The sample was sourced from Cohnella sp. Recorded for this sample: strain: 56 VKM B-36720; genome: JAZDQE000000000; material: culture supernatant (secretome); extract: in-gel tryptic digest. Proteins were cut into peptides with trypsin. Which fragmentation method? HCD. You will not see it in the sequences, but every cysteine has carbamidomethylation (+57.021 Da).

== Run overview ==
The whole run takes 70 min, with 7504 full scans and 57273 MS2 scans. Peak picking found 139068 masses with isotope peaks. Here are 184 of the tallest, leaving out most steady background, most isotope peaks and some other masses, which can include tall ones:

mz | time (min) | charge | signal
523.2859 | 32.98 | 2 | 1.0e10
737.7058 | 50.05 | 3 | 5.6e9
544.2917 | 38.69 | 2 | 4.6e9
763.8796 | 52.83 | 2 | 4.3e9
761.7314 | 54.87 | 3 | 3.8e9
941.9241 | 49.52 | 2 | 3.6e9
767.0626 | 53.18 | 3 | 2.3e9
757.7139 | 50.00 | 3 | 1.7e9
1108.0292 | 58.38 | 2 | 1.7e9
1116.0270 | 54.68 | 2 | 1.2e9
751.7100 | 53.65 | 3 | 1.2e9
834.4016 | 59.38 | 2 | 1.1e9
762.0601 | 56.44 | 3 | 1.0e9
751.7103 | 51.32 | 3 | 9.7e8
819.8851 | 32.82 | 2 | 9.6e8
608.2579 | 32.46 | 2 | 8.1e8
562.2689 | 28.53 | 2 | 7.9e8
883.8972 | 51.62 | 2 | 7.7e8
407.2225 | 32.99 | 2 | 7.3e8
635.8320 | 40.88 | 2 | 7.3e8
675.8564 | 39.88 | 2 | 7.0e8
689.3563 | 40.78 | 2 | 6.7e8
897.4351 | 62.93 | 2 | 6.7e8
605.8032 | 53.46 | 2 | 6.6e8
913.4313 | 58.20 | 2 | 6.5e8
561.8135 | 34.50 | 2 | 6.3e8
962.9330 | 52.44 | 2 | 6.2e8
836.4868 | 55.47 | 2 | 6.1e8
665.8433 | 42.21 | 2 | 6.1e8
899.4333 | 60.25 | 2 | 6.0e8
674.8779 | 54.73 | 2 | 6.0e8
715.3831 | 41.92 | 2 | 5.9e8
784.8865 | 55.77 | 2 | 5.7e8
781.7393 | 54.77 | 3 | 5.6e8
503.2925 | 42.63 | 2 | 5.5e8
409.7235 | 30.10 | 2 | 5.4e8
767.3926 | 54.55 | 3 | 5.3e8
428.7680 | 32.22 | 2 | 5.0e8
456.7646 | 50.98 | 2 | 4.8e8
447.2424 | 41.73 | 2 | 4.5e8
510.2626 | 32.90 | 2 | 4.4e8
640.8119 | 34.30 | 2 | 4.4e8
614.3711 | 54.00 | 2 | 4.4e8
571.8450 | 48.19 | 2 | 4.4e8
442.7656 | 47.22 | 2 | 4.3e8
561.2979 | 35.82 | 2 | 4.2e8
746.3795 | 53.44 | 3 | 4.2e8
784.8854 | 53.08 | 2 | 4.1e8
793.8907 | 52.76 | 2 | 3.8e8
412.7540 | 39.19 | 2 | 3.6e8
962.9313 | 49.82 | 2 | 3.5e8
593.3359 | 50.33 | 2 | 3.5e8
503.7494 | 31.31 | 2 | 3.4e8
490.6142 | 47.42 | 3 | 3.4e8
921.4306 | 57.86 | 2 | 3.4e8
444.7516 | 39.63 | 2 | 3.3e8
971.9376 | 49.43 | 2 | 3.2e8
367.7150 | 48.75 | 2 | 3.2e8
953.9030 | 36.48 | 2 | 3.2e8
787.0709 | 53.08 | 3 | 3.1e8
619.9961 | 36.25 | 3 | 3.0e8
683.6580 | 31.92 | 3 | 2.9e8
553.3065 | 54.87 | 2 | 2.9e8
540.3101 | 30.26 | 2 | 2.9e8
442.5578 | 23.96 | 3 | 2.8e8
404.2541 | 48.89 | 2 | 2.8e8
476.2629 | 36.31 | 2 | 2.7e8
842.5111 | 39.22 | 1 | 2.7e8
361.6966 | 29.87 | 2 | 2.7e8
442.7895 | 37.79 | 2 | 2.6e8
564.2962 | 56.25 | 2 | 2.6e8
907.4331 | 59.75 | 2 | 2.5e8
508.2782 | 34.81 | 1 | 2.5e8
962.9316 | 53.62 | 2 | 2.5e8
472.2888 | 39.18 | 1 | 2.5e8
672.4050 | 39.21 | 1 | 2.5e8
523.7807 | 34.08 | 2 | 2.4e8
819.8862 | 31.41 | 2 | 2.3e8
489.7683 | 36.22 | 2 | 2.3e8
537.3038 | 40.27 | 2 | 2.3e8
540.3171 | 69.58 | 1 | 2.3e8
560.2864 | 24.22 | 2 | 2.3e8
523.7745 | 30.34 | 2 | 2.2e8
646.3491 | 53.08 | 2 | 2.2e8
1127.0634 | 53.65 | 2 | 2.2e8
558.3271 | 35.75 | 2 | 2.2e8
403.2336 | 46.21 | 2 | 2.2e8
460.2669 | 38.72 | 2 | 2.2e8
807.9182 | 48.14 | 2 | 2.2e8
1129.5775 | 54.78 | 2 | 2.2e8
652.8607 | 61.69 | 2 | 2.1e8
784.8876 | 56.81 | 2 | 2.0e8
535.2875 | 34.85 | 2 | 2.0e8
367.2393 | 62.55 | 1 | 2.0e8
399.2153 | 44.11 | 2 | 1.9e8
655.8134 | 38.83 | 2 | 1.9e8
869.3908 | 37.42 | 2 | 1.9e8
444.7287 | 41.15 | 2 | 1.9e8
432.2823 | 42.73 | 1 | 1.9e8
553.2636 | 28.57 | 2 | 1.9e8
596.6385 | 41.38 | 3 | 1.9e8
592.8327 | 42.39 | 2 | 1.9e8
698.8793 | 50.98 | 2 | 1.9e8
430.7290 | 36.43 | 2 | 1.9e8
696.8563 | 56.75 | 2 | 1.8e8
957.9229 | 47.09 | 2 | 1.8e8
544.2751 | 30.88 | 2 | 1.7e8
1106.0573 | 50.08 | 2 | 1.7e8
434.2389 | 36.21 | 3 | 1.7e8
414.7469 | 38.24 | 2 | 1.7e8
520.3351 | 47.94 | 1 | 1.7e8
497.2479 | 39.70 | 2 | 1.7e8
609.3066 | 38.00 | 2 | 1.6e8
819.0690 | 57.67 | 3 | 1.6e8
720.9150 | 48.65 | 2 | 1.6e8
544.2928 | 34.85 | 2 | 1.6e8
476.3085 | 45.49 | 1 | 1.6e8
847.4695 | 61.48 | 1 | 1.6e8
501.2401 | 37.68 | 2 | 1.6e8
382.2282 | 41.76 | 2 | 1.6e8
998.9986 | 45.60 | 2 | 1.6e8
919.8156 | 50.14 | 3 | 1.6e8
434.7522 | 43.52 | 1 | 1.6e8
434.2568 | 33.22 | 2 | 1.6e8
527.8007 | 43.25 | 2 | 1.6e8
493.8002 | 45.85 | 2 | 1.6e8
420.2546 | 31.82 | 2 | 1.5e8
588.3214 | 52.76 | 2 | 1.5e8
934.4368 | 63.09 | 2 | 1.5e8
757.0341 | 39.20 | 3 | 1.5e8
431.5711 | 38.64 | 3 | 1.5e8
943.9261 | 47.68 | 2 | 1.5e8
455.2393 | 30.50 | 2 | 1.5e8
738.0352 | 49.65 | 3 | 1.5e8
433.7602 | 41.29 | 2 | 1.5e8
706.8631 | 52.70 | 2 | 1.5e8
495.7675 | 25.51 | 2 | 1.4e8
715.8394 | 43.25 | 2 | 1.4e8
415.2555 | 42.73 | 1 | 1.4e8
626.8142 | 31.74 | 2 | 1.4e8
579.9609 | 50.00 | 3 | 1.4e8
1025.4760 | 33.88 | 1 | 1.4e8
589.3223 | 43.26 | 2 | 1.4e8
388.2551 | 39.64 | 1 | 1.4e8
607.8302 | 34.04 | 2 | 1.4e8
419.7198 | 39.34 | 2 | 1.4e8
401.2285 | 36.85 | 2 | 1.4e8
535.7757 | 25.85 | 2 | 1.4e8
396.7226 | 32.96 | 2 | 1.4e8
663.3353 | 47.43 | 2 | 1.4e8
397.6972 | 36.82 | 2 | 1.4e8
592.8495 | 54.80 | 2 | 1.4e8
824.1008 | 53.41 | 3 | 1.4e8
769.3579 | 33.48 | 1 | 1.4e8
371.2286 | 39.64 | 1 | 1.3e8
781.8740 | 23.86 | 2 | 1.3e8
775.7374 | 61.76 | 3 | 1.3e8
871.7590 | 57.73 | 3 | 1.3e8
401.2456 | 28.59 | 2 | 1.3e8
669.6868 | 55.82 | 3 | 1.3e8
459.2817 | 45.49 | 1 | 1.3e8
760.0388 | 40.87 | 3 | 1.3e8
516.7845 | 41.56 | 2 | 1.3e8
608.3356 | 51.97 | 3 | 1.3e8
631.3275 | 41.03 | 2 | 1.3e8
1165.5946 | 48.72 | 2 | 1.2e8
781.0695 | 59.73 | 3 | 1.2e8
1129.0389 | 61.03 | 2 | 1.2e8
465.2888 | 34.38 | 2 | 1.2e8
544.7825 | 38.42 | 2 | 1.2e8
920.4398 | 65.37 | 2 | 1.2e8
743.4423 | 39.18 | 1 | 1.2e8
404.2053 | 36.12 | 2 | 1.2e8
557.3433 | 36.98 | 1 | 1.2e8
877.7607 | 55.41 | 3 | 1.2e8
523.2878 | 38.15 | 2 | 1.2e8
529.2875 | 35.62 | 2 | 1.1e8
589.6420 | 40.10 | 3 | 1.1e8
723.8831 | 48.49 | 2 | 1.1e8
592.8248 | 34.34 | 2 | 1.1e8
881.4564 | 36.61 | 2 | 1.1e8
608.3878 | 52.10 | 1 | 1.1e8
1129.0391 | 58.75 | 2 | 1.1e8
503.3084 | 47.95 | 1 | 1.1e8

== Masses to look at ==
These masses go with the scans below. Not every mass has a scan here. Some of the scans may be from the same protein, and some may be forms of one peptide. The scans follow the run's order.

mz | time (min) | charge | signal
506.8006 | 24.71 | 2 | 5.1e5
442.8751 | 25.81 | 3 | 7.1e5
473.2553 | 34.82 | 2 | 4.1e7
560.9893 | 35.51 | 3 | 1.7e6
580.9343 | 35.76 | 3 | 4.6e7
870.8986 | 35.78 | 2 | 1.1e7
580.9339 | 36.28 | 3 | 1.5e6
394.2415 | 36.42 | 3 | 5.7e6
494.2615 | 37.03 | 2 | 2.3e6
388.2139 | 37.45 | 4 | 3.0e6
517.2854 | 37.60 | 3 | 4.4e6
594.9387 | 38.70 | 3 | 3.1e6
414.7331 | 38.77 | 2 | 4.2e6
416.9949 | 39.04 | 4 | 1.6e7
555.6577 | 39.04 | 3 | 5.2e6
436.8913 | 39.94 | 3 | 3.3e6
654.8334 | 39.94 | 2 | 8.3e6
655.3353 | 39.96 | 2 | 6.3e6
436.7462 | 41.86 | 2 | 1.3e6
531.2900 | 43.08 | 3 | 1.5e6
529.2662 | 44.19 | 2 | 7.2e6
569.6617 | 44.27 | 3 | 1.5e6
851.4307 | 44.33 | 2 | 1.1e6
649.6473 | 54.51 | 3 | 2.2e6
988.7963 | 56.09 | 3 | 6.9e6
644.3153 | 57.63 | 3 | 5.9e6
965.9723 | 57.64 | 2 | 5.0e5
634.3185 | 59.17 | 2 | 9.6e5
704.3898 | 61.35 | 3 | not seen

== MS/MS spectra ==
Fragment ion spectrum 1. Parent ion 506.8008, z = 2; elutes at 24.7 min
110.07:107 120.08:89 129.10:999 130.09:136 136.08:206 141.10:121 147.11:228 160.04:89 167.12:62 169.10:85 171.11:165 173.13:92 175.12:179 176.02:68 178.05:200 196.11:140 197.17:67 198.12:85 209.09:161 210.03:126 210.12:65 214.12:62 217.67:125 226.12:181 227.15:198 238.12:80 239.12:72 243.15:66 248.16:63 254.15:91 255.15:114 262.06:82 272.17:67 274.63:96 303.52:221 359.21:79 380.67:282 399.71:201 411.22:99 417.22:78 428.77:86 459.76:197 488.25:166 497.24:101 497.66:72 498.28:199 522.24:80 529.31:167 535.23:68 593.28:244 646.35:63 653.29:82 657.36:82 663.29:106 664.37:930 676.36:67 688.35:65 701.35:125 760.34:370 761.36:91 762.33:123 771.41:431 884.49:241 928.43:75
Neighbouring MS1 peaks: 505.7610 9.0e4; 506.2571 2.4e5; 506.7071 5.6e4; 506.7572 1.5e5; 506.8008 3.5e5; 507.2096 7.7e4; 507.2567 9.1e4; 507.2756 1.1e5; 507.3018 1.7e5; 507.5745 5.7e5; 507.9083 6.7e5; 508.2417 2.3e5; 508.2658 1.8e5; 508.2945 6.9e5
Possible sequences: none found

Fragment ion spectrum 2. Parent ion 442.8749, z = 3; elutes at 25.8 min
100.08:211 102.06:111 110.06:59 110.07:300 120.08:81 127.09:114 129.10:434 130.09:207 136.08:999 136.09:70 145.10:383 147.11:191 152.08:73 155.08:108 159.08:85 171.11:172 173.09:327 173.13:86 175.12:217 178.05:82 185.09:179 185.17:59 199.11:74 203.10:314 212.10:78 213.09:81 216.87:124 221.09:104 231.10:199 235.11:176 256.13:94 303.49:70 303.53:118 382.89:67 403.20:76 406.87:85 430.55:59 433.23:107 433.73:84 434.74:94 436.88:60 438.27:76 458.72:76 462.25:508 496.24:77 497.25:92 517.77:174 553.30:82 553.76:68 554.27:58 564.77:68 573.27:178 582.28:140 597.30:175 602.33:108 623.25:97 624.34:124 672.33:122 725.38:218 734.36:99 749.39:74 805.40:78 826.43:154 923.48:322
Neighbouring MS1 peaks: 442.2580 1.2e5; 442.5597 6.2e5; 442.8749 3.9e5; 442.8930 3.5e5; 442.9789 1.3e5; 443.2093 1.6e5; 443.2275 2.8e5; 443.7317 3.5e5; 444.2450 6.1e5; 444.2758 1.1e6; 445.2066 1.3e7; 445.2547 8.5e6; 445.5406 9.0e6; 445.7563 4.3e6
Possible sequences:
1. YGTAEAHTTYGR [very high]
Source protein: Small ribosomal subunit protein uS3 (rpsC, A0ABT6T9Z9, Cohnella hashimotonis)
What each peak is: 102.06 [Imm-E] | 110.07 [Imm-H] | 136.08 [Imm-Y] | 175.12 [y(1)] | 221.09 [b(2)] | 403.20 [y(7)^2] | 458.72 [y(8)-H2O^2] | 496.24 [y(4)] | 553.76 [y(10)^2] | 573.27 [y(11)-H2O^2] | 582.28 [y(11)^2] | 597.30 [y(5)] | 734.36 [y(6)] | 805.40 [y(7)]

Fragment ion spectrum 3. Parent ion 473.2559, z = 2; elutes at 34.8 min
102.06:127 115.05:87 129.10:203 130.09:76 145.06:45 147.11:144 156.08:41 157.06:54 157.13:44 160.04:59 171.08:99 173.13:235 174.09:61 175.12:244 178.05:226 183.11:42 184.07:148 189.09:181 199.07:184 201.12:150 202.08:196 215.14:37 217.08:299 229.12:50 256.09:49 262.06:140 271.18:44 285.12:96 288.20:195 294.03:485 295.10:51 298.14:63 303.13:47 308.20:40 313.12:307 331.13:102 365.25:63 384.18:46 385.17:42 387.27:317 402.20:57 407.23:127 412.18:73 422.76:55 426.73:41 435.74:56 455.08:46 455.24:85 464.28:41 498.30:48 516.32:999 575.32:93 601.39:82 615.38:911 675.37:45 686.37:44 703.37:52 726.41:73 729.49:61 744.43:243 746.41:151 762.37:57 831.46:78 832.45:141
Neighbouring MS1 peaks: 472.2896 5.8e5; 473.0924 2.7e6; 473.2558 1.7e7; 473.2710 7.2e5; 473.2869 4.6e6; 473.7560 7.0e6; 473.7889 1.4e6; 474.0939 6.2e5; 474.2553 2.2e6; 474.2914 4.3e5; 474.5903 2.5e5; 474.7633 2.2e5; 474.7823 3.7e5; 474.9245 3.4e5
Possible sequences:
1. GGSEVEVIR [moderate]
2. GGSEVEVLR [very low]
The sequence fits with Ile and with Leu.
Source protein: Small ribosomal subunit protein uS3 (rpsC, A0ABT6T9Z9, Cohnella hashimotonis)
What each peak is (first sequence): 102.06 [Imm-E] | 115.05 [b(2)] | 145.06 [int GS] | 174.09 [a(3)] | 175.12 [y(1)] | 184.07 [b(3)-H2O] | 189.09 [int SE-CO] | 199.07 [int SE-H2O] | 201.12 [int EV-CO] | 202.08 [b(3)] | 217.08 [int SE] | 229.12 [int EV] | 271.18 [y(2)-NH3] | 288.20 [y(2)] | 303.13 [a(4)] | 308.20 [y(5)^2] | 313.12 [b(4)-H2O] | 331.13 [b(4)] | 387.27 [y(3)] | 407.23 [y(7)-H2O^2] | 412.18 [b(5)-H2O] | 435.74 [y(8)-H2O^2] | 498.30 [y(4)-H2O] | 516.32 [y(4)] | 615.38 [y(5)] | 726.41 [y(6)-H2O] | 744.43 [y(6)] | 831.46 [y(7)]

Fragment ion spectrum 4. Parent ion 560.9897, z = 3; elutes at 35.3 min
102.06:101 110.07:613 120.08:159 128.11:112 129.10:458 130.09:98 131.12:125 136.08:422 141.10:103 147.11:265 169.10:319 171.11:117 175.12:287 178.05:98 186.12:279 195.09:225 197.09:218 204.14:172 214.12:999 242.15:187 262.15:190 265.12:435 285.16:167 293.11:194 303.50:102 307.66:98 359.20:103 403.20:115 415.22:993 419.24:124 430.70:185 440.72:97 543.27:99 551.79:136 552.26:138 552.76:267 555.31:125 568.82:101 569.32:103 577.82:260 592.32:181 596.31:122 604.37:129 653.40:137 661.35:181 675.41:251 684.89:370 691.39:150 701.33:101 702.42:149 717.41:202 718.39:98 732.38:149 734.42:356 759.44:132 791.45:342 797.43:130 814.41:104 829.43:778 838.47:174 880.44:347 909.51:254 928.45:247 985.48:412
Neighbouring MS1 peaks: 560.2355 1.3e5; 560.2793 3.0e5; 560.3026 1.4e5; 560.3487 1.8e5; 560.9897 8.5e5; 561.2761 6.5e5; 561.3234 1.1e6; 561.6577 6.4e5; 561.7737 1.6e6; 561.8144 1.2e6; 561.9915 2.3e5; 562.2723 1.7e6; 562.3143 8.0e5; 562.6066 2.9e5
Possible sequences:
1. VNVTIHTAKPGM[Oxidation]VIGK [high]
Source protein: Small ribosomal subunit protein uS3 (rpsC, A0ABT6T9Z9, Cohnella hashimotonis)
What each peak is: 110.07 [Imm-H] | 129.10 [y(1)-H2O] | 130.09 [y(1)-NH3] | 147.11 [y(1)] | 186.12 [a(2)] | 197.09 [b(2)-NH3] | 204.14 [y(2)] | 214.12 [b(2)] | 359.20 [y(7)^2] | 555.31 [p-NH3^3] | 568.82 [y(11)-H2O^2] | 569.32 [y(11)-H2O^2 iso1] | 577.82 [y(11)^2] | 653.40 [y(7)-CH4SO] | 684.89 [y(13)^2] | 702.42 [y(14)-CH4SO^2] | 717.41 [y(7)] | 734.42 [y(14)^2] | 791.45 [y(15)^2]

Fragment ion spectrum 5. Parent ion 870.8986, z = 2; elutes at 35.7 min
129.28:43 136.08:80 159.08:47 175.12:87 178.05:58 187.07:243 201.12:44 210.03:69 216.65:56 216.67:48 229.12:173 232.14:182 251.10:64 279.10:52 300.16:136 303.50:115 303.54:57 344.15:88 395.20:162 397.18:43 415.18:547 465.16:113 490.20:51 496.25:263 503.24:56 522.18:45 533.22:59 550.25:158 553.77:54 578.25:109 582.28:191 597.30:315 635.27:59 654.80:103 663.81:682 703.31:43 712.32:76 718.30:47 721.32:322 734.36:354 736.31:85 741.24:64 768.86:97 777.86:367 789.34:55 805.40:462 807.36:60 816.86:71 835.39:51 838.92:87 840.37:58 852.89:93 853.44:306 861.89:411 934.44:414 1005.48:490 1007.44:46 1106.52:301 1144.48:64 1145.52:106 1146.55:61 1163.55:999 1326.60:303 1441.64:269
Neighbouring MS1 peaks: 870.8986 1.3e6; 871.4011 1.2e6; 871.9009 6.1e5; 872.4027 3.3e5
Relative to scan 2, this peptide measures about 414.18 Da heavier. The peaks in common include that scan's y(1), y(4), y(5), y(6), y(7), y(10)^2 and y(11)^2. Moved by the same mass: that scan's b(2) to 635.27 (b(6) here).
Possible sequences:
1. ADIDYGTAEAHTTYGR [very high]
Source protein: Small ribosomal subunit protein uS3 (rpsC, A0ABT6T9Z9, Cohnella hashimotonis)
What each peak is: 136.08 [Imm-Y] | 159.08 [a(2)] | 175.12 [y(1)] | 187.07 [b(2)] | 201.12 [int DI-CO] | 229.12 [int DI] | 232.14 [y(2)] | 251.10 [int DY-CO] | 279.10 [int DY] | 300.16 [b(3)] | 344.15 [int DID] | 395.20 [y(3)] | 397.18 [b(4)-H2O] | 415.18 [b(4)] | 496.25 [y(4)] | 503.24 [y(9)^2] | 550.25 [a(5)] | 553.77 [y(10)^2] | 578.25 [b(5)] | 582.28 [y(11)^2] | 597.30 [y(5)] | 635.27 [b(6)] | 654.80 [y(12)-H2O^2] | 663.81 [y(12)^2] | 712.32 [y(13)-H2O^2] | 718.30 [b(7)-H2O] | 721.32 [y(13)^2] | 734.36 [y(6)] | 736.31 [b(7)] | 768.86 [y(14)-H2O^2] | 777.86 [y(14)^2] | 789.34 [b(8)-H2O] | 805.40 [y(7)] | 807.36 [b(8)] | 861.89 [p-H2O^2] | 934.44 [y(8)] | 1005.48 [y(9)] | 1007.44 [b(10)] | 1106.52 [y(10)] | 1144.48 [b(11)] | 1163.55 [y(11)] | 1326.60 [y(12)] | 1441.64 [y(13)]

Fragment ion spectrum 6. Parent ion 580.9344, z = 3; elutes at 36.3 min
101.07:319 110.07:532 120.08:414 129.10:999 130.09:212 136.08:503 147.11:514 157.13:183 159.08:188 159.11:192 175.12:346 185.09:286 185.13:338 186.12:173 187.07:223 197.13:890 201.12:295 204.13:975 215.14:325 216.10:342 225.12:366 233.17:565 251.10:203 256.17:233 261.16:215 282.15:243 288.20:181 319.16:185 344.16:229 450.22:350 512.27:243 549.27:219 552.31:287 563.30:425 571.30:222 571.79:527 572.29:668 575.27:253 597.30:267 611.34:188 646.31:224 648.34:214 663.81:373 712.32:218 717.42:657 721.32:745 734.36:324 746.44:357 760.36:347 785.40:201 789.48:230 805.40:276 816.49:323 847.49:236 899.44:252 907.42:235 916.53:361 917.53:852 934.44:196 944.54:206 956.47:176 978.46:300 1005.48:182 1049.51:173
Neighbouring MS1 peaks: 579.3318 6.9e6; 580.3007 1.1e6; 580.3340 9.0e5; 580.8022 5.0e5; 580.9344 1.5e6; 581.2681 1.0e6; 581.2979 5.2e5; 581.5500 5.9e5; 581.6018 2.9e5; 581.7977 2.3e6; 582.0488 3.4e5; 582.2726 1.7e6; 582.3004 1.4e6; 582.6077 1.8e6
Same neutral mass as scan 5, at another charge. The peaks in common include scan 5's y(1), y(5), y(6), y(7), y(8), y(9), y(12)^2 and y(13)^2.
Possible sequences:
1. ADIDYGTAEAHTTYGR [very high]
Source protein: Small ribosomal subunit protein uS3 (rpsC, A0ABT6T9Z9, Cohnella hashimotonis)
What each peak is: 110.07 [Imm-H] | 136.08 [Imm-Y] | 159.08 [a(2)] | 175.12 [y(1)] | 187.07 [b(2)] | 282.15 [b(3)-H2O] | 597.30 [y(5)] | 663.81 [y(12)^2] | 712.32 [y(13)-H2O^2] | 721.32 [y(13)^2] | 734.36 [y(6)] | 805.40 [y(7)] | 934.44 [y(8)] | 1005.48 [y(9)]

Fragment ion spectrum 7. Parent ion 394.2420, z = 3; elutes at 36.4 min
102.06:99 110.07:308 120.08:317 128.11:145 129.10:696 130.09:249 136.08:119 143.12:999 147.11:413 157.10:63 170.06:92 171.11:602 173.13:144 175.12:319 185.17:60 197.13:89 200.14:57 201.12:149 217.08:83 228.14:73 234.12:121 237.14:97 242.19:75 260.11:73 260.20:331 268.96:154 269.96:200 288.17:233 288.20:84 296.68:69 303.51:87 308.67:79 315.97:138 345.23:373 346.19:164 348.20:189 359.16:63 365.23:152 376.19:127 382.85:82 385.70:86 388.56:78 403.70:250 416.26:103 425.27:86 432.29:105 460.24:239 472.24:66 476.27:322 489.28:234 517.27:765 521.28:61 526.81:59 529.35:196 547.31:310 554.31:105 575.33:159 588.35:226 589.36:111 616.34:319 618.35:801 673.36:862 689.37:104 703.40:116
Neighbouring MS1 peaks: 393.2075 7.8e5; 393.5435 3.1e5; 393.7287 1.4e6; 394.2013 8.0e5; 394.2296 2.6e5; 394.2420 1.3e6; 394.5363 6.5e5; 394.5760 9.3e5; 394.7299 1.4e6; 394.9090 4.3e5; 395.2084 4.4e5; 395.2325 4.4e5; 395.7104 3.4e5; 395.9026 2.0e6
Possible sequences:
1. KVHINISEIK [very high]
Source protein: Small ribosomal subunit protein uS3 (rpsC, A0ABT6T9Z9, Cohnella hashimotonis)
What each peak is: 102.06 [Imm-E] | 110.07 [Imm-H] | 129.10 [y(1)-H2O] | 130.09 [y(1)-NH3] | 147.11 [y(1)] | 242.19 [y(2)-H2O] | 260.20 [y(2)] | 288.17 [b(5)-NH3^2] | 296.68 [b(5)^2] | 348.20 [b(3)-NH3] | 365.23 [b(3)] | 388.56 [p-NH3^3] | 476.27 [y(4)] | 526.81 [y(9)^2] | 575.33 [b(5)-NH3] | 589.36 [y(5)] | 703.40 [y(6)]

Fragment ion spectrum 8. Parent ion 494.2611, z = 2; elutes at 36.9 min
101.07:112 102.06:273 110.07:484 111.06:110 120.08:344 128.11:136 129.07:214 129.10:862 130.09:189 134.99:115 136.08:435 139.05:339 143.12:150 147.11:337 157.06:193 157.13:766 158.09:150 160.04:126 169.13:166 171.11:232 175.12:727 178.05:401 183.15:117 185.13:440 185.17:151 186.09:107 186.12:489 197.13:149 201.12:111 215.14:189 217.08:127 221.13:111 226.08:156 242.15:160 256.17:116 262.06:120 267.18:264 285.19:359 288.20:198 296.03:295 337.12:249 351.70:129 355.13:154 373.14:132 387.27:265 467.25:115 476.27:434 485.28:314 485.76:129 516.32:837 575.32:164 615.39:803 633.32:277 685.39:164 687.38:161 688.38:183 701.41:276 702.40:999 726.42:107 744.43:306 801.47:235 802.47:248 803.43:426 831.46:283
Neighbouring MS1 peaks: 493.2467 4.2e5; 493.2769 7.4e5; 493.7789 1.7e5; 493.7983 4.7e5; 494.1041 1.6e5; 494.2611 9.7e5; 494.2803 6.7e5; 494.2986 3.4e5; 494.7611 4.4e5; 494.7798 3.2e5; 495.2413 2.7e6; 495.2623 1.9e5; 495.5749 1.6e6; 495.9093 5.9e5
Possible sequences:
1. [Acetyl]-GGSEVEVIR [low]
2. [Acetyl]-GGSEVEVLR [very low]
The sequence fits with Ile and with Leu.
Source protein: Small ribosomal subunit protein uS3 (rpsC, A0ABT6T9Z9, Cohnella hashimotonis)
What each peak is (first sequence): 102.06 [Imm-E] | 129.07 [a(2)] | 139.05 [b(2)-H2O] | 157.06 [b(2)] | 158.09 [y(1)-NH3] | 175.12 [y(1)] | 226.08 [b(3)-H2O] | 288.20 [y(2)] | 355.13 [b(4)-H2O] | 373.14 [b(4)] | 387.27 [y(3)] | 516.32 [y(4)] | 615.39 [y(5)] | 726.42 [y(6)-H2O] | 744.43 [y(6)] | 831.46 [y(7)]

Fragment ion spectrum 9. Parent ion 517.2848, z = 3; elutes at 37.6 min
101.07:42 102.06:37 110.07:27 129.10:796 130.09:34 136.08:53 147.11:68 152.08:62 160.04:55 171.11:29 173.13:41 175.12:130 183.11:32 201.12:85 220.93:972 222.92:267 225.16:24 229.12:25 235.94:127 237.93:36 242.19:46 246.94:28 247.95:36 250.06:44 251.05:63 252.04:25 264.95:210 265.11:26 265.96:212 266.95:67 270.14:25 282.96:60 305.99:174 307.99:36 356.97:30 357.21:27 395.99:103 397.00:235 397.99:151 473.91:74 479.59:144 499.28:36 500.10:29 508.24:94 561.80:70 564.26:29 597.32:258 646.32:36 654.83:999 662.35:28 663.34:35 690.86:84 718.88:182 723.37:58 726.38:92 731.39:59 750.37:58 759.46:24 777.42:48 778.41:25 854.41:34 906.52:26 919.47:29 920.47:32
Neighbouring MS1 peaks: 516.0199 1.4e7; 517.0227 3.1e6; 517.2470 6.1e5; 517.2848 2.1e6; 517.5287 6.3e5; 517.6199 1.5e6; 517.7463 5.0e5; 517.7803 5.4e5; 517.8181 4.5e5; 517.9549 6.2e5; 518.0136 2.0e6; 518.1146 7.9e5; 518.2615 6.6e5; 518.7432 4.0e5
Possible sequences:
1. LKDASVSRFEIER [high]
Source protein: Small ribosomal subunit protein uS3 (rpsC, A0ABT6T9Z9, Cohnella hashimotonis)
What each peak is: 102.06 [Imm-E] | 175.12 [y(1)] | 225.16 [b(2)-NH3] | 242.19 [b(2)] | 357.21 [b(3)] | 479.59 [y(12)^3] | 561.80 [y(9)^2] | 597.32 [y(10)^2] | 646.32 [y(11)-NH3^2] | 654.83 [y(11)^2] | 718.88 [y(12)^2] | 919.47 [y(7)-NH3] | 920.47 [y(7)-NH3 iso1]

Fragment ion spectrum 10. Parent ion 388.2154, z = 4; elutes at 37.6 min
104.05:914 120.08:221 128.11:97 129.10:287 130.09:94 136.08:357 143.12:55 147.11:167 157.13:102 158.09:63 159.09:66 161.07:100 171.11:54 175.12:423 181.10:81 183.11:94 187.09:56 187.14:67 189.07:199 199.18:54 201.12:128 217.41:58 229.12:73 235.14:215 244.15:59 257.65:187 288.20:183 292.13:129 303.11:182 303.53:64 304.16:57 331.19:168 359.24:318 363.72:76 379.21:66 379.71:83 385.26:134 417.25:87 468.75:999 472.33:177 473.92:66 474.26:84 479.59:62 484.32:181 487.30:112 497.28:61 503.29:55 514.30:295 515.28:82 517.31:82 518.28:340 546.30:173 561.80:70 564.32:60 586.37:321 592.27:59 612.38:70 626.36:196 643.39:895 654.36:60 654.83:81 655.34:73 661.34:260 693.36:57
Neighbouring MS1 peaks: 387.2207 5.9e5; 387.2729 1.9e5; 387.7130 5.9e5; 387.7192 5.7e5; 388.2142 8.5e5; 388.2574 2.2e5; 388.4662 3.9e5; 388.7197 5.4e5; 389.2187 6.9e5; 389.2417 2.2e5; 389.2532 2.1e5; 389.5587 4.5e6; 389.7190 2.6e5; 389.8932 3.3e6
The same neutral mass as scan 9, in a different charge state and at about the same time. Recurring here: that scan's y(1), y(9)^2, y(11)^2 and y(12)^3.
Possible sequences:
1. LKDASVSRFEIER [very high]
Source protein: Small ribosomal subunit protein uS3 (rpsC, A0ABT6T9Z9, Cohnella hashimotonis)
What each peak is: 120.08 [Imm-F] | 158.09 [y(1)-NH3] | 175.12 [y(1)] | 304.16 [y(2)] | 417.25 [y(3)] | 468.75 [y(7)^2] | 479.59 [y(12)^3] | 497.28 [b(5)-H2O] | 515.28 [b(5)] | 518.28 [y(8)^2] | 546.30 [int RFEI] | 561.80 [y(9)^2] | 654.83 [y(11)^2] | 693.36 [y(5)]

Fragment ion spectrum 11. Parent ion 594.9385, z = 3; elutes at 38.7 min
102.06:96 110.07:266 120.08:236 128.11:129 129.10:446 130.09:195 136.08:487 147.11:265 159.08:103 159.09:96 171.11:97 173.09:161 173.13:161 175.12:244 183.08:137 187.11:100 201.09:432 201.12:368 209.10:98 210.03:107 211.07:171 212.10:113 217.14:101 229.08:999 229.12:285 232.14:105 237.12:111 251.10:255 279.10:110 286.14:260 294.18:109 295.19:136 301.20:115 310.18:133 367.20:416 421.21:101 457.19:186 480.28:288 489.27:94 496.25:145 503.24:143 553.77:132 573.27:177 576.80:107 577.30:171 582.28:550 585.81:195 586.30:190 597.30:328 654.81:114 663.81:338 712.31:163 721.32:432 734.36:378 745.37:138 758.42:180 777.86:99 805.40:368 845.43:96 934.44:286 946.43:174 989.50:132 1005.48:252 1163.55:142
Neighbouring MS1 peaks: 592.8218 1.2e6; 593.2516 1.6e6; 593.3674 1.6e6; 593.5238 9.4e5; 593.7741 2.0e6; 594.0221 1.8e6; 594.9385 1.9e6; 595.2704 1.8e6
Compared with scan 5, the neutral mass is about 42.01 Da heavier. Shared peaks include that scan's y(9), y(9)^2, y(10)^2, y(11), y(11)^2, y(12)^2, y(13)^2 and y(14)^2. Shifted by that mass: scan 5's b(2) to 229.08, b(4) to 457.19.
Possible sequences:
1. [Acetyl]-ADIDYGTAEAHTTYGR [moderate]
Source protein: Small ribosomal subunit protein uS3 (rpsC, A0ABT6T9Z9, Cohnella hashimotonis), if the peptide is right
What each peak is: 102.06 [Imm-E] | 110.07 [Imm-H] | 136.08 [Imm-Y] | 159.08 [int GT] | 173.09 [int TA] | 175.12 [y(1)] | 201.09 [a(2)] | 201.12 [int DI-CO] | 209.10 [int AH] | 211.07 [b(2)-H2O] | 229.08 [b(2)] | 229.12 [int DI] | 232.14 [y(2)] | 251.10 [int DY-CO] | 279.10 [int DY] | 457.19 [b(4)] | 496.25 [y(4)] | 503.24 [y(9)^2] | 553.77 [y(10)^2] | 573.27 [y(11)-H2O^2] | 582.28 [y(11)^2] | 597.30 [y(5)] | 654.81 [y(12)-H2O^2] | 663.81 [y(12)^2] | 712.31 [y(13)-H2O^2] | 721.32 [y(13)^2] | 734.36 [y(6)] | 777.86 [y(14)^2] | 805.40 [y(7)] | 934.44 [y(8)] | 1005.48 [y(9)] | 1163.55 [y(11)]

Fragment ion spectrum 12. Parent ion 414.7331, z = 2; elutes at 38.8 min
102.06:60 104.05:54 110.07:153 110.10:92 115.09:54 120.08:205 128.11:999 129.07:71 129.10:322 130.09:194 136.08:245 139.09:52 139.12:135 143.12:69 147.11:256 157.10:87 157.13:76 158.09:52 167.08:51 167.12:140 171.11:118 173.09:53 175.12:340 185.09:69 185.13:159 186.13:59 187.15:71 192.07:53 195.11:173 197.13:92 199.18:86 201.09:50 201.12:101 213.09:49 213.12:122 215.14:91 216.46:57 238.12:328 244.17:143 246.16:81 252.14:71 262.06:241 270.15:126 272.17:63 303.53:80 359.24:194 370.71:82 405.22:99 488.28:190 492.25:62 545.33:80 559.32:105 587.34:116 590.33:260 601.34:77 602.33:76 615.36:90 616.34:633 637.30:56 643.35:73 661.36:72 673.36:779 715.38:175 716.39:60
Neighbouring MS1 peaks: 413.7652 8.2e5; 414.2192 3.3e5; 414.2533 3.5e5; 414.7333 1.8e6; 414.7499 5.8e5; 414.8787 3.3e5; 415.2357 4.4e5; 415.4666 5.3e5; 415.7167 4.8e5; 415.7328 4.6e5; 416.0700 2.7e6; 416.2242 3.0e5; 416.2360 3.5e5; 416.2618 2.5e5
Possible sequences:
1. [Acetyl]-LGGAEIAR [moderate]
Source protein: Small ribosomal subunit protein uS3 (rpsC, A0ABT6T9Z9, Cohnella hashimotonis), if the peptide is right
What each peak is: 102.06 [Imm-E] | 128.11 [a(1)] | 129.07 [int GA] | 158.09 [y(1)-NH3] | 173.09 [int AE-CO] | 175.12 [y(1)] | 185.13 [a(2)] | 195.11 [b(2)-H2O] | 201.09 [int AE] | 213.12 [b(2)] | 246.16 [y(2)] | 252.14 [b(3)-H2O] | 270.15 [b(3)] | 359.24 [y(3)] | 488.28 [y(4)] | 559.32 [y(5)] | 616.34 [y(6)] | 673.36 [y(7)]

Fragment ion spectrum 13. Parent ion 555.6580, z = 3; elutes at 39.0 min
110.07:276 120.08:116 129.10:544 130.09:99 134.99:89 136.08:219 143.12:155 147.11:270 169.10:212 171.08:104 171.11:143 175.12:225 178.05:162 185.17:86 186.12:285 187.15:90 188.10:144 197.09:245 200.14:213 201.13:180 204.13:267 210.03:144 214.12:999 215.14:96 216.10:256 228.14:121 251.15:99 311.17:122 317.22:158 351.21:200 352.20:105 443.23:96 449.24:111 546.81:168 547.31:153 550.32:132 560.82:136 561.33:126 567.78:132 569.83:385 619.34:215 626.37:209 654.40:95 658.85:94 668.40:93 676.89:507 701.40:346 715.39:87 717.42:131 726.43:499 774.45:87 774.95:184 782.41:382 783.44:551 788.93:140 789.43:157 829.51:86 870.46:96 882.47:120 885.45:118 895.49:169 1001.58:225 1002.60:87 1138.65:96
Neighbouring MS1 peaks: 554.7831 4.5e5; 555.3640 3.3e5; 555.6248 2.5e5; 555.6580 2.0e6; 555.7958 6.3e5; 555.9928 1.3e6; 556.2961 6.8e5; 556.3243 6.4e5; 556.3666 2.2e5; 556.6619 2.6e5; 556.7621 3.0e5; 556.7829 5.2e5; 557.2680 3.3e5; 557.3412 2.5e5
Relative to scan 4, the neutral mass is about 16.00 Da lighter. Recurring here: scan 4's b(2), y(1) and y(2). Shifted by that mass, divided by the ion's charge: that scan's y(7) to 701.40, y(7)^2 to 351.21, y(11)^2 to 569.83, y(13)^2 to 676.89, y(14)^2 to 726.43.
Possible sequences:
1. VNVTIHTAKPGMVIGK [very high]
Source protein: Small ribosomal subunit protein uS3 (rpsC, A0ABT6T9Z9, Cohnella hashimotonis)
What each peak is: 110.07 [Imm-H] | 129.10 [y(1)-H2O] | 130.09 [y(1)-NH3] | 143.12 [int IG-CO] | 147.11 [y(1)] | 171.11 [int IG] | 186.12 [a(2)] | 187.15 [int TI-CO] | 197.09 [b(2)-NH3] | 200.14 [int AK] | 201.13 [int VT] | 204.13 [y(2)] | 214.12 [b(2)] | 215.14 [int TI] | 251.15 [int IH] | 317.22 [y(3)] | 351.21 [y(7)^2] | 560.82 [y(11)-H2O^2] | 569.83 [y(11)^2] | 626.37 [y(12)^2] | 676.89 [y(13)^2] | 701.40 [y(7)] | 717.42 [y(14)-H2O^2] | 726.43 [y(14)^2] | 774.45 [y(15)-H2O^2] | 783.44 [y(15)^2] | 1001.58 [y(10)]

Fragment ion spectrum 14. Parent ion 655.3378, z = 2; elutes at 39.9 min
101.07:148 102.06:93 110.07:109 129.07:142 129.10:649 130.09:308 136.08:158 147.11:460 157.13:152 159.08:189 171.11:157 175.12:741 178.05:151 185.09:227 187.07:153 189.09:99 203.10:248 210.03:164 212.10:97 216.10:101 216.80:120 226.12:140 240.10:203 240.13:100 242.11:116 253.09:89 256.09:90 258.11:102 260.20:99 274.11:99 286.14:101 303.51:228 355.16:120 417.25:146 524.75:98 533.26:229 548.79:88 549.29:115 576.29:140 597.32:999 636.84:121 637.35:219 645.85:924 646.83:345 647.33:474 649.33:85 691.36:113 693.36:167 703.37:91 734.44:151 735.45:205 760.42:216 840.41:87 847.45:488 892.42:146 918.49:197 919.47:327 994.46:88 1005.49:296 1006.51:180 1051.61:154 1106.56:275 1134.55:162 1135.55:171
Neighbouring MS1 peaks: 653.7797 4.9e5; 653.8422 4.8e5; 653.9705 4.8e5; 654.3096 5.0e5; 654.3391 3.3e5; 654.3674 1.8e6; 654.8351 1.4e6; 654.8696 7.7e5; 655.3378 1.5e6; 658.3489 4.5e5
Possible sequences:
1. DASVSRFEIER isolated at M+1 [very high]
Source protein: Small ribosomal subunit protein uS3 (rpsC, A0ABT6T9Z9, Cohnella hashimotonis)
What each peak is: 102.06 [Imm-E] | 159.08 [a(2)] | 175.12 [y(1)] | 187.07 [b(2)] | 256.09 [b(3)-H2O] | 274.11 [b(3)] | 355.16 [b(4)-H2O] | 417.25 [y(3)] | 597.32 [y(10)^2] | 693.36 [y(5)] | 892.42 [b(8)] | 918.49 [y(7)-H2O] | 919.47 [y(7)-NH3] | 1005.49 [b(9)] | 1134.55 [b(10)] | 1135.55 [b(10) iso1]

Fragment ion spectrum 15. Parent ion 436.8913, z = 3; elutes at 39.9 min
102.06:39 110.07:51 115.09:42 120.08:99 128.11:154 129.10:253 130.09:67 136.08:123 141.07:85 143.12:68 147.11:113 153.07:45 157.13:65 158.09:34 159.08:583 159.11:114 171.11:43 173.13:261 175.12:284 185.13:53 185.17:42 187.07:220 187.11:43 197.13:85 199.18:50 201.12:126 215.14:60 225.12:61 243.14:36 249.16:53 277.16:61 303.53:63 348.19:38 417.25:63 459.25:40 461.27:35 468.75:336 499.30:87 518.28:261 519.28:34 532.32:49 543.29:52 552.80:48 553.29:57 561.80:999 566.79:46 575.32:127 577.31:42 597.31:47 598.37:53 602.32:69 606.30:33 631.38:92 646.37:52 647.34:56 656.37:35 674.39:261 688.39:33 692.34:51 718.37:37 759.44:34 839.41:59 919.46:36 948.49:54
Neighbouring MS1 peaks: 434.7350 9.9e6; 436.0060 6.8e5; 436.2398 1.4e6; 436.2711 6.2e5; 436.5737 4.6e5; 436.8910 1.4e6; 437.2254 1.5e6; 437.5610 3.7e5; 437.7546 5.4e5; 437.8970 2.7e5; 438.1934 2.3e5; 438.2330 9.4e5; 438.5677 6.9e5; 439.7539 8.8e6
Compared with scan 10, the neutral mass is about 241.18 Da lighter. The peaks in common include scan 10's y(1), y(3), y(7)^2, y(8)^2 and y(9)^2.
Possible sequences:
1. DASVSRFEIER [very high]
Source protein: Small ribosomal subunit protein uS3 (rpsC, A0ABT6T9Z9, Cohnella hashimotonis)
What each peak is: 102.06 [Imm-E] | 120.08 [Imm-F] | 158.09 [y(1)-NH3] | 159.08 [a(2)] | 159.11 [int SV-CO] | 175.12 [y(1)] | 187.07 [b(2)] | 187.11 [int SV] | 215.14 [int EI-CO] | 225.12 [int EI-H2O] | 243.14 [int EI] | 417.25 [y(3)] | 468.75 [y(7)^2] | 518.28 [y(8)^2] | 552.80 [y(9)-H2O^2] | 553.29 [y(9)-H2O^2 iso1] | 561.80 [y(9)^2] | 597.31 [y(10)^2] | 919.46 [y(7)-NH3]

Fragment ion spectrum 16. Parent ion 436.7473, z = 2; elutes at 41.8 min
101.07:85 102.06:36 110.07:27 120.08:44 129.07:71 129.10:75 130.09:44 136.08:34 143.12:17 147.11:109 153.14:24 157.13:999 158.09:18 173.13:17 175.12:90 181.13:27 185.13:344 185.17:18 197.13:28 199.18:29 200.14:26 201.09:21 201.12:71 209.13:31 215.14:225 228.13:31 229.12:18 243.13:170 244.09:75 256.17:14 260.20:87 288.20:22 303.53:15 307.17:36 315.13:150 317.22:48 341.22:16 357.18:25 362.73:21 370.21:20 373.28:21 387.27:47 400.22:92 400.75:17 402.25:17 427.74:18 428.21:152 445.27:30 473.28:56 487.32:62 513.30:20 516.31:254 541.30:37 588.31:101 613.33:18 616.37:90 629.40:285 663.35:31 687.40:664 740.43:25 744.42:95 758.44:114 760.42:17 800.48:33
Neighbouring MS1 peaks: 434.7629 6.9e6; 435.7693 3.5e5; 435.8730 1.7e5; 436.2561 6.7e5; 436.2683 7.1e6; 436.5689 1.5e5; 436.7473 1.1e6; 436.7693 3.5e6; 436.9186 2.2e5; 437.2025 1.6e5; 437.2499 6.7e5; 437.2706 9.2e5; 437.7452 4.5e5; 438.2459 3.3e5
Possible sequences:
1. QVEEIVR [low]
Source protein: Uncharacterized protein (DFP98_10116, A0A3D9KSK9, Cohnella phaseoli), if the peptide is right
What each peak is: 101.07 [a(1)] | 102.06 [Imm-E] | 158.09 [y(1)-NH3] | 175.12 [y(1)] | 200.14 [a(2)] | 228.13 [b(2)] | 357.18 [b(3)] | 387.27 [y(3)] | 427.74 [p-H2O^2] | 516.31 [y(4)] | 744.42 [y(6)]

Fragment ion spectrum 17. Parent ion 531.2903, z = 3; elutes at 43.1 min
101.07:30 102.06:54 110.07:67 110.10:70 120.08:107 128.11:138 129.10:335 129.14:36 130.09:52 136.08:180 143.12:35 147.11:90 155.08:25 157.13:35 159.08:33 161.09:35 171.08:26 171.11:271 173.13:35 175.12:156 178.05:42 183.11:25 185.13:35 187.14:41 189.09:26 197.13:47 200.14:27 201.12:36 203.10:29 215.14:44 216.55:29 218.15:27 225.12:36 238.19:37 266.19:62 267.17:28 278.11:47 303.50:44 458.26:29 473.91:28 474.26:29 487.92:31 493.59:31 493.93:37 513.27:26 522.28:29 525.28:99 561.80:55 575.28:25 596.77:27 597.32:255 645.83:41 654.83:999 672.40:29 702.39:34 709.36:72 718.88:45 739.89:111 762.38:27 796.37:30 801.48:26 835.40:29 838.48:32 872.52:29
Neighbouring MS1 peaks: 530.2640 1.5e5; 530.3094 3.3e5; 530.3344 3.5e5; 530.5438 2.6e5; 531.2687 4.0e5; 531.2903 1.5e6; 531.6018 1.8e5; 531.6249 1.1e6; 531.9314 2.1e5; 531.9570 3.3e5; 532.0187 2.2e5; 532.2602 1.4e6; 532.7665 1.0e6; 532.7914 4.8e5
Possible sequences:
1. [Acetyl]-LKDASVSRFEIER [very low]
Source protein: Small ribosomal subunit protein uS3 (rpsC, A0ABT6T9Z9, Cohnella hashimotonis), if the peptide is right
What each peak is: 102.06 [Imm-E] | 120.08 [Imm-F] | 128.11 [a(1)] | 159.08 [int AS] | 175.12 [y(1)] | 266.19 [b(2)-H2O] | 267.17 [b(2)-NH3] | 525.28 [p-H2O^3] | 561.80 [y(9)^2] | 597.32 [y(10)^2] | 645.83 [y(11)-H2O^2] | 654.83 [y(11)^2] | 718.88 [y(12)^2]

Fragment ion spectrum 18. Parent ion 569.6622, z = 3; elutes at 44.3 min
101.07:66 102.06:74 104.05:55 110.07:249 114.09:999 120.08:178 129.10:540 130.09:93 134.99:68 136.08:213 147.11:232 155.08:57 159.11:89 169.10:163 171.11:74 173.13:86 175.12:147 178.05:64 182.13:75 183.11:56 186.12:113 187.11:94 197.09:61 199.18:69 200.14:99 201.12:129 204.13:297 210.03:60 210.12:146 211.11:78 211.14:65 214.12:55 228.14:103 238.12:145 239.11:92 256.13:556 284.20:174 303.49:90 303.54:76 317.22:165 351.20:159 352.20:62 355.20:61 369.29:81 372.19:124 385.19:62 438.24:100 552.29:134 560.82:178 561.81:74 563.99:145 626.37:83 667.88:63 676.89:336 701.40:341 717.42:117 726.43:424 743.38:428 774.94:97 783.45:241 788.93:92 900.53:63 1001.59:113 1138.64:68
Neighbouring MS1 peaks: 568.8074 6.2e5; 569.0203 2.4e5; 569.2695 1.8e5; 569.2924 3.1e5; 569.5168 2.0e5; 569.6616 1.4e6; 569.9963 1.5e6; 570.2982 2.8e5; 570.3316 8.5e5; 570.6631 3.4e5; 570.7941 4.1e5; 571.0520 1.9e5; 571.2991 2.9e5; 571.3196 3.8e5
Against scan 13, the neutral mass is about 42.01 Da heavier. The peaks in common include that scan's y(3), y(7), y(7)^2, y(10), y(12)^2, y(13)^2, y(14)^2 and y(15)^2. Moved by the same mass: that scan's b(2) to 256.13.
Possible sequences:
1. [Acetyl]-VNVTIHTAKPGMVIGK [moderate]
Source protein: Small ribosomal subunit protein uS3 (rpsC, A0ABT6T9Z9, Cohnella hashimotonis), if the peptide is right
What each peak is: 104.05 [Imm-M] | 110.07 [Imm-H] | 114.09 [a(1)] | 129.10 [y(1)-H2O] | 130.09 [y(1)-NH3] | 147.11 [y(1)] | 155.08 [int PG] | 159.11 [y(3)^2] | 171.11 [int IG] | 173.13 [int VT-CO] | 183.11 [int VT-H2O] | 186.12 [y(2)-H2O] | 187.11 [y(2)-NH3] | 200.14 [int AK] | 201.12 [int VT] | 204.13 [y(2)] | 214.12 [int NV] | 228.14 [a(2)] | 238.12 [b(2)-H2O] | 239.11 [b(2)-NH3] | 256.13 [b(2)] | 317.22 [y(3)] | 351.20 [y(7)^2] | 352.20 [int TIH] | 355.20 [b(3)] | 385.19 [int PGMV] | 438.24 [b(4)-H2O] | 560.82 [y(11)-H2O^2] | 563.99 [p-NH3^3] | 626.37 [y(12)^2] | 667.88 [y(13)-H2O^2] | 676.89 [y(13)^2] | 701.40 [y(7)] | 717.42 [y(14)-H2O^2] | 726.43 [y(14)^2] | 774.94 [y(15)-NH3^2] | 783.45 [y(15)^2] | 900.53 [y(9)] | 1001.59 [y(10)] | 1138.64 [y(11)]

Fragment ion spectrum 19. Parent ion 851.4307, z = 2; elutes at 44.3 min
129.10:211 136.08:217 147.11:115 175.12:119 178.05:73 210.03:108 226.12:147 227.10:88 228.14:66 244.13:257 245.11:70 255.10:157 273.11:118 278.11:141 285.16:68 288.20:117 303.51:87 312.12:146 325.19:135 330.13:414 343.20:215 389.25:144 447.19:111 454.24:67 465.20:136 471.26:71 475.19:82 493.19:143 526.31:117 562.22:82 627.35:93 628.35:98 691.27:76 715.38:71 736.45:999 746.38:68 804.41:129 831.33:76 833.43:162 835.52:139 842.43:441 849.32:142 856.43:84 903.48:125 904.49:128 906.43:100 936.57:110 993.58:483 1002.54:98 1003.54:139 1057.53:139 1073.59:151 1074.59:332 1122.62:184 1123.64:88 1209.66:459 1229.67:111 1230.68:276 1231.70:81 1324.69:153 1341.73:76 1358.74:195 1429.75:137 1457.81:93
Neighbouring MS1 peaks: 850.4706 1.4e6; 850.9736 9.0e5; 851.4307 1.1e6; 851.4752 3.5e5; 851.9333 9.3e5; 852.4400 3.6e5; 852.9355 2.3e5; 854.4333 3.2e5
Possible sequences:
1. [Acetyl]-TEGYSEGTVPLHTLR [moderate]
Source protein: Small ribosomal subunit protein uS3 (rpsC, A0ABT6T9Z9, Cohnella hashimotonis), if the peptide is right
What each peak is: 136.08 [Imm-Y] | 175.12 [y(1)] | 245.11 [a(2)] | 255.10 [b(2)-H2O] | 273.11 [b(2)] | 288.20 [y(2)] | 312.12 [b(3)-H2O] | 330.13 [b(3)] | 389.25 [y(3)] | 465.20 [a(4)] | 475.19 [b(4)-H2O] | 493.19 [b(4)] | 526.31 [y(4)] | 562.22 [b(5)-H2O] | 691.27 [b(6)-H2O] | 715.38 [y(13)^2] | 736.45 [y(6)] | 835.52 [y(7)] | 842.43 [p-H2O^2] | 849.32 [b(8)-H2O] | 936.57 [y(8)] | 993.58 [y(9)] | 1122.62 [y(10)] | 1209.66 [y(11)] | 1429.75 [y(13)]

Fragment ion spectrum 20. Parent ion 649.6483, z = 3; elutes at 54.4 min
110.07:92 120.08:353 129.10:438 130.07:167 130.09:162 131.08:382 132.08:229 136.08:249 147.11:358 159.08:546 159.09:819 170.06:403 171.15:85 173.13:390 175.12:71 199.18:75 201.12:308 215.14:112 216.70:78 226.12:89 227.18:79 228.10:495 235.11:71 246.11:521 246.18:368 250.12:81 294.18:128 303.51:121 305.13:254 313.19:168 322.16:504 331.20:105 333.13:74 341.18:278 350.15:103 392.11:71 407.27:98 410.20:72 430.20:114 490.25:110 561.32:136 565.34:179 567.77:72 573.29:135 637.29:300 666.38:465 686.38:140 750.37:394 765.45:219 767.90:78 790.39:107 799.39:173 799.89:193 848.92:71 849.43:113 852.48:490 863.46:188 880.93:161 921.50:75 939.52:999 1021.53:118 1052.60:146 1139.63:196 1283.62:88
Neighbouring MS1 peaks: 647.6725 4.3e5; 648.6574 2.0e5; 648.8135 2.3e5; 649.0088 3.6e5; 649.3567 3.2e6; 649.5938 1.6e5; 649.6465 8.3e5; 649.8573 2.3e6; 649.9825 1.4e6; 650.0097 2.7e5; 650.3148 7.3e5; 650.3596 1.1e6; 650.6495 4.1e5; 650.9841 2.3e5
Possible sequences:
1. WYADKDFGTLLM[Oxidation]EDVK [very high]
Source protein: Small ribosomal subunit protein uS3 (rpsC, A0ABT6T9Z9, Cohnella hashimotonis)
What each peak is: 120.08 [Imm-F] | 129.10 [y(1)-H2O] | 130.09 [y(1)-NH3] | 136.08 [Imm-Y] | 147.11 [y(1)] | 159.09 [Imm-W] | 246.18 [y(2)] | 322.16 [a(2)] | 350.15 [b(2)] | 392.11 [int M[Oxidation]ED] | 430.20 [int ADKD] | 490.25 [y(4)] | 573.29 [y(5)-CH4SO] | 637.29 [y(5)] | 750.37 [y(6)] | 790.39 [y(14)-H2O^2] | 799.39 [y(14)^2] | 799.89 [y(14)^2 iso1] | 848.92 [y(15)-CH4SO^2] | 849.43 [y(15)-CH4SO^2 iso1] | 863.46 [y(7)] | 880.93 [y(15)^2] | 1021.53 [y(9)] | 1283.62 [y(11)]

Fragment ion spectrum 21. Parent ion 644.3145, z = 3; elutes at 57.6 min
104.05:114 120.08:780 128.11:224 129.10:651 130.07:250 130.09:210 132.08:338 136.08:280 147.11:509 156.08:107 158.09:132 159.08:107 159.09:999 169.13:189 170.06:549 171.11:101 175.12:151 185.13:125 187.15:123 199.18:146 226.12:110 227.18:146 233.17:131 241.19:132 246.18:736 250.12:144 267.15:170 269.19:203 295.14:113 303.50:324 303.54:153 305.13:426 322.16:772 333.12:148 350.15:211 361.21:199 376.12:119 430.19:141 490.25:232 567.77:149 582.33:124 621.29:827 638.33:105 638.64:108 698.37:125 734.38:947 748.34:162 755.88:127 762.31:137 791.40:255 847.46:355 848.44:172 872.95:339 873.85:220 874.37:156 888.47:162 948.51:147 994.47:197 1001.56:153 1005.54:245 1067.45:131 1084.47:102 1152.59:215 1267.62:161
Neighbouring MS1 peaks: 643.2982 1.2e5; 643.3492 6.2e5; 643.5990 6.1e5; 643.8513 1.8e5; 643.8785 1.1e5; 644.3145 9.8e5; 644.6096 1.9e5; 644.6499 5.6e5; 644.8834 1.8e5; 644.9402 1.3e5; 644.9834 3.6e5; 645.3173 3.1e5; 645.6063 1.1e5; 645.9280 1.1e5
Relative to scan 20, this peptide measures about 16.00 Da lighter. The peaks in common include that scan's b(2), y(1), y(2) and y(4). Moved by the same mass: scan 20's y(5) to 621.29, y(6) to 734.38, y(7) to 847.46, y(9) to 1005.54, y(11) to 1267.62.
Possible sequences:
1. WYADKDFGTLLMEDVK [very high]
Source protein: Small ribosomal subunit protein uS3 (rpsC, A0ABT6T9Z9, Cohnella hashimotonis)
What each peak is: 104.05 [Imm-M] | 120.08 [Imm-F] | 129.10 [y(1)-H2O] | 130.09 [y(1)-NH3] | 136.08 [Imm-Y] | 147.11 [y(1)] | 159.08 [int GT] | 159.09 [Imm-W] | 199.18 [int LL-CO] | 227.18 [int LL] | 246.18 [y(2)] | 322.16 [a(2)] | 350.15 [b(2)] | 361.21 [y(3)] | 376.12 [int MED] | 430.19 [int ADKD] | 490.25 [y(4)] | 621.29 [y(5)] | 638.64 [p-NH3^3] | 698.37 [y(12)^2] | 734.38 [y(6)] | 755.88 [y(13)^2] | 762.31 [b(6)-NH3] | 791.40 [y(14)^2] | 847.46 [y(7)] | 948.51 [y(8)] | 1005.54 [y(9)] | 1067.45 [b(9)-NH3] | 1084.47 [b(9)] | 1152.59 [y(10)] | 1267.62 [y(11)]

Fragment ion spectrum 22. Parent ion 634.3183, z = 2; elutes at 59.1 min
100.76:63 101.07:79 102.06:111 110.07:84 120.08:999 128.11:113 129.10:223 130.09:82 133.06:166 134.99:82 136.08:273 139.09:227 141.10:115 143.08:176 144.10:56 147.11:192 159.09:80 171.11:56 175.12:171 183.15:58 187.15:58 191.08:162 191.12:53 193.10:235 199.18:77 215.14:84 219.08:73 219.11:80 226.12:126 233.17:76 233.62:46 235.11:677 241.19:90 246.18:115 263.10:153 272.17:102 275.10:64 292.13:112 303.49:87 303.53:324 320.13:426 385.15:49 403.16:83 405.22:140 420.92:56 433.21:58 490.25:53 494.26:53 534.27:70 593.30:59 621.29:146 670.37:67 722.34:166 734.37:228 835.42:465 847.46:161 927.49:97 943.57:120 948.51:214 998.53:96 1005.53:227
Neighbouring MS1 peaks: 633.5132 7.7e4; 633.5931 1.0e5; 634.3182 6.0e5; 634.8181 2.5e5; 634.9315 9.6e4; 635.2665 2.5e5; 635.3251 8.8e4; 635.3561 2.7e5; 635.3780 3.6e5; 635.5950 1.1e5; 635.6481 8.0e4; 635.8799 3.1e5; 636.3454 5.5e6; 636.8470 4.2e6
Relative to scan 21, the neutral mass is about 663.30 Da lighter. Shared peaks include scan 21's y(1), y(2), y(4), y(5), y(6), y(7), y(8) and y(9).
Possible sequences:
1. DFGTLLMEDVK [very high]
Source protein: Small ribosomal subunit protein uS3 (rpsC, A0ABT6T9Z9, Cohnella hashimotonis)
What each peak is: 102.06 [Imm-E] | 120.08 [Imm-F] | 129.10 [y(1)-H2O] | 130.09 [y(1)-NH3] | 147.11 [y(1)] | 187.15 [int TL-CO] | 215.14 [int TL] | 235.11 [a(2)] | 246.18 [y(2)] | 263.10 [b(2)] | 292.13 [a(3)] | 320.13 [b(3)] | 403.16 [b(4)-H2O] | 490.25 [y(4)] | 494.26 [y(9)-H2O^2] | 621.29 [y(5)] | 734.37 [y(6)] | 847.46 [y(7)] | 948.51 [y(8)] | 1005.53 [y(9)]

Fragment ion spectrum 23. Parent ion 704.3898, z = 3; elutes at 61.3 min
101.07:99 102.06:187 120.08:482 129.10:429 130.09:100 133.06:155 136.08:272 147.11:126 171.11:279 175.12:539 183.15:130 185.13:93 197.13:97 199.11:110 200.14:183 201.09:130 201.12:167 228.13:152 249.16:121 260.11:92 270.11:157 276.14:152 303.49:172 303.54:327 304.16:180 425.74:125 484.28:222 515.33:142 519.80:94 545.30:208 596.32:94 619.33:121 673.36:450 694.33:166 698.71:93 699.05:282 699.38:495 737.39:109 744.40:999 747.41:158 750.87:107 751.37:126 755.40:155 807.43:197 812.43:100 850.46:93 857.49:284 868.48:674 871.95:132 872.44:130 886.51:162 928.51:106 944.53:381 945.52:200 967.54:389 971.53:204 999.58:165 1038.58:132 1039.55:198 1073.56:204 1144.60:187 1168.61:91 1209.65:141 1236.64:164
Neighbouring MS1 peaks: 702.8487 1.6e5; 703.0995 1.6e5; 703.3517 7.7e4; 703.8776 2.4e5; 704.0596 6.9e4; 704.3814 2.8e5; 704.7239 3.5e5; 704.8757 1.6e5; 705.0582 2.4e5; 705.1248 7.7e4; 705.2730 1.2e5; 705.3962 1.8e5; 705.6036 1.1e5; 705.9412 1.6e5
Possible sequences:
1. NPELDAILVAESIAQQLER isolated at M+2 [high]
Source protein: a variant or close relative of Small ribosomal subunit protein uS3 (rpsC, A0ABT6T9Z9, Cohnella hashimotonis)
What each peak is: 101.07 [Imm-Q] | 102.06 [Imm-E] | 175.12 [y(1)] | 304.16 [y(2)] | 545.30 [y(4)] | 673.36 [y(5)] | 744.40 [y(6)] | 857.49 [y(7)] | 944.53 [y(8)] | 1073.56 [y(9)] | 1144.60 [y(10)]

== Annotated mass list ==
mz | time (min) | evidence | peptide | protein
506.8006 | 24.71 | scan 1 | no label | -
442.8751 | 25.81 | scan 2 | YGTAEAHTTYGR | rpsC
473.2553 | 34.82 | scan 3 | GGSEVEVIR (I or L uncertain) | rpsC
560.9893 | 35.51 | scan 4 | VNVTIHTAKPGM[Oxidation]VIGK | rpsC
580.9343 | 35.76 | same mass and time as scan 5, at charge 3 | ADIDYGTAEAHTTYGR | rpsC
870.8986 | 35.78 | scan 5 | ADIDYGTAEAHTTYGR | rpsC
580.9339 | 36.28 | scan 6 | ADIDYGTAEAHTTYGR | rpsC
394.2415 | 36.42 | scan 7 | KVHINISEIK | rpsC
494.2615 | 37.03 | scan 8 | [Acetyl]-GGSEVEVIR (I or L uncertain) | rpsC
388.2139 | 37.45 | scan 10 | LKDASVSRFEIER | rpsC
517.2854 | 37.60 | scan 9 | LKDASVSRFEIER | rpsC
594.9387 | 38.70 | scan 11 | [Acetyl]-ADIDYGTAEAHTTYGR (uncertain) | rpsC, if the peptide is right
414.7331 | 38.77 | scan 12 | [Acetyl]-LGGAEIAR (uncertain) | rpsC, if the peptide is right
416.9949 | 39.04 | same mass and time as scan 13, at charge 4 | VNVTIHTAKPGMVIGK | rpsC
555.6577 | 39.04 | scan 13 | VNVTIHTAKPGMVIGK | rpsC
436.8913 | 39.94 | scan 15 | DASVSRFEIER | rpsC
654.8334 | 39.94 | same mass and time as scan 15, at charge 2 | DASVSRFEIER | rpsC
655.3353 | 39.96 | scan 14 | DASVSRFEIER isolated at M+1 | rpsC
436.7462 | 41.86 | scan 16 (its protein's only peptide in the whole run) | QVEEIVR (only a guess) | Uncharacterized protein (A0A3D9KSK9), if the peptide is right (rests on one peptide)
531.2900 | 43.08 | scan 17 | [Acetyl]-LKDASVSRFEIER (only a guess) | rpsC, if the peptide is right
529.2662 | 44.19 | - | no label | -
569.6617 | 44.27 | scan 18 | [Acetyl]-VNVTIHTAKPGMVIGK (uncertain) | rpsC, if the peptide is right
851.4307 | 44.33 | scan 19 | [Acetyl]-TEGYSEGTVPLHTLR (uncertain) | rpsC, if the peptide is right
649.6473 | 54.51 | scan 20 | WYADKDFGTLLM[Oxidation]EDVK | rpsC
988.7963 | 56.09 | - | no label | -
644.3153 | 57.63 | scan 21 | WYADKDFGTLLMEDVK | rpsC
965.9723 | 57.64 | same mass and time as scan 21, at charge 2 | WYADKDFGTLLMEDVK | rpsC
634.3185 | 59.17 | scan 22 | DFGTLLMEDVK | rpsC
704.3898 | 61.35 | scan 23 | NPELDAILVAESIAQQLER isolated at M+2 | a variant or close relative of rpsC

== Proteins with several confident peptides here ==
- Scans 2, 3, 4, 5, 6, 7, 8, 9, 10, 13, 14, 15, 20, 21, 22 and 23: 10 peptides of Small ribosomal subunit protein uS3 (rpsC, A0ABT6T9Z9, Cohnella hashimotonis) or of its close relatives. Scans 11, 12, 17, 18 and 19 may belong here too.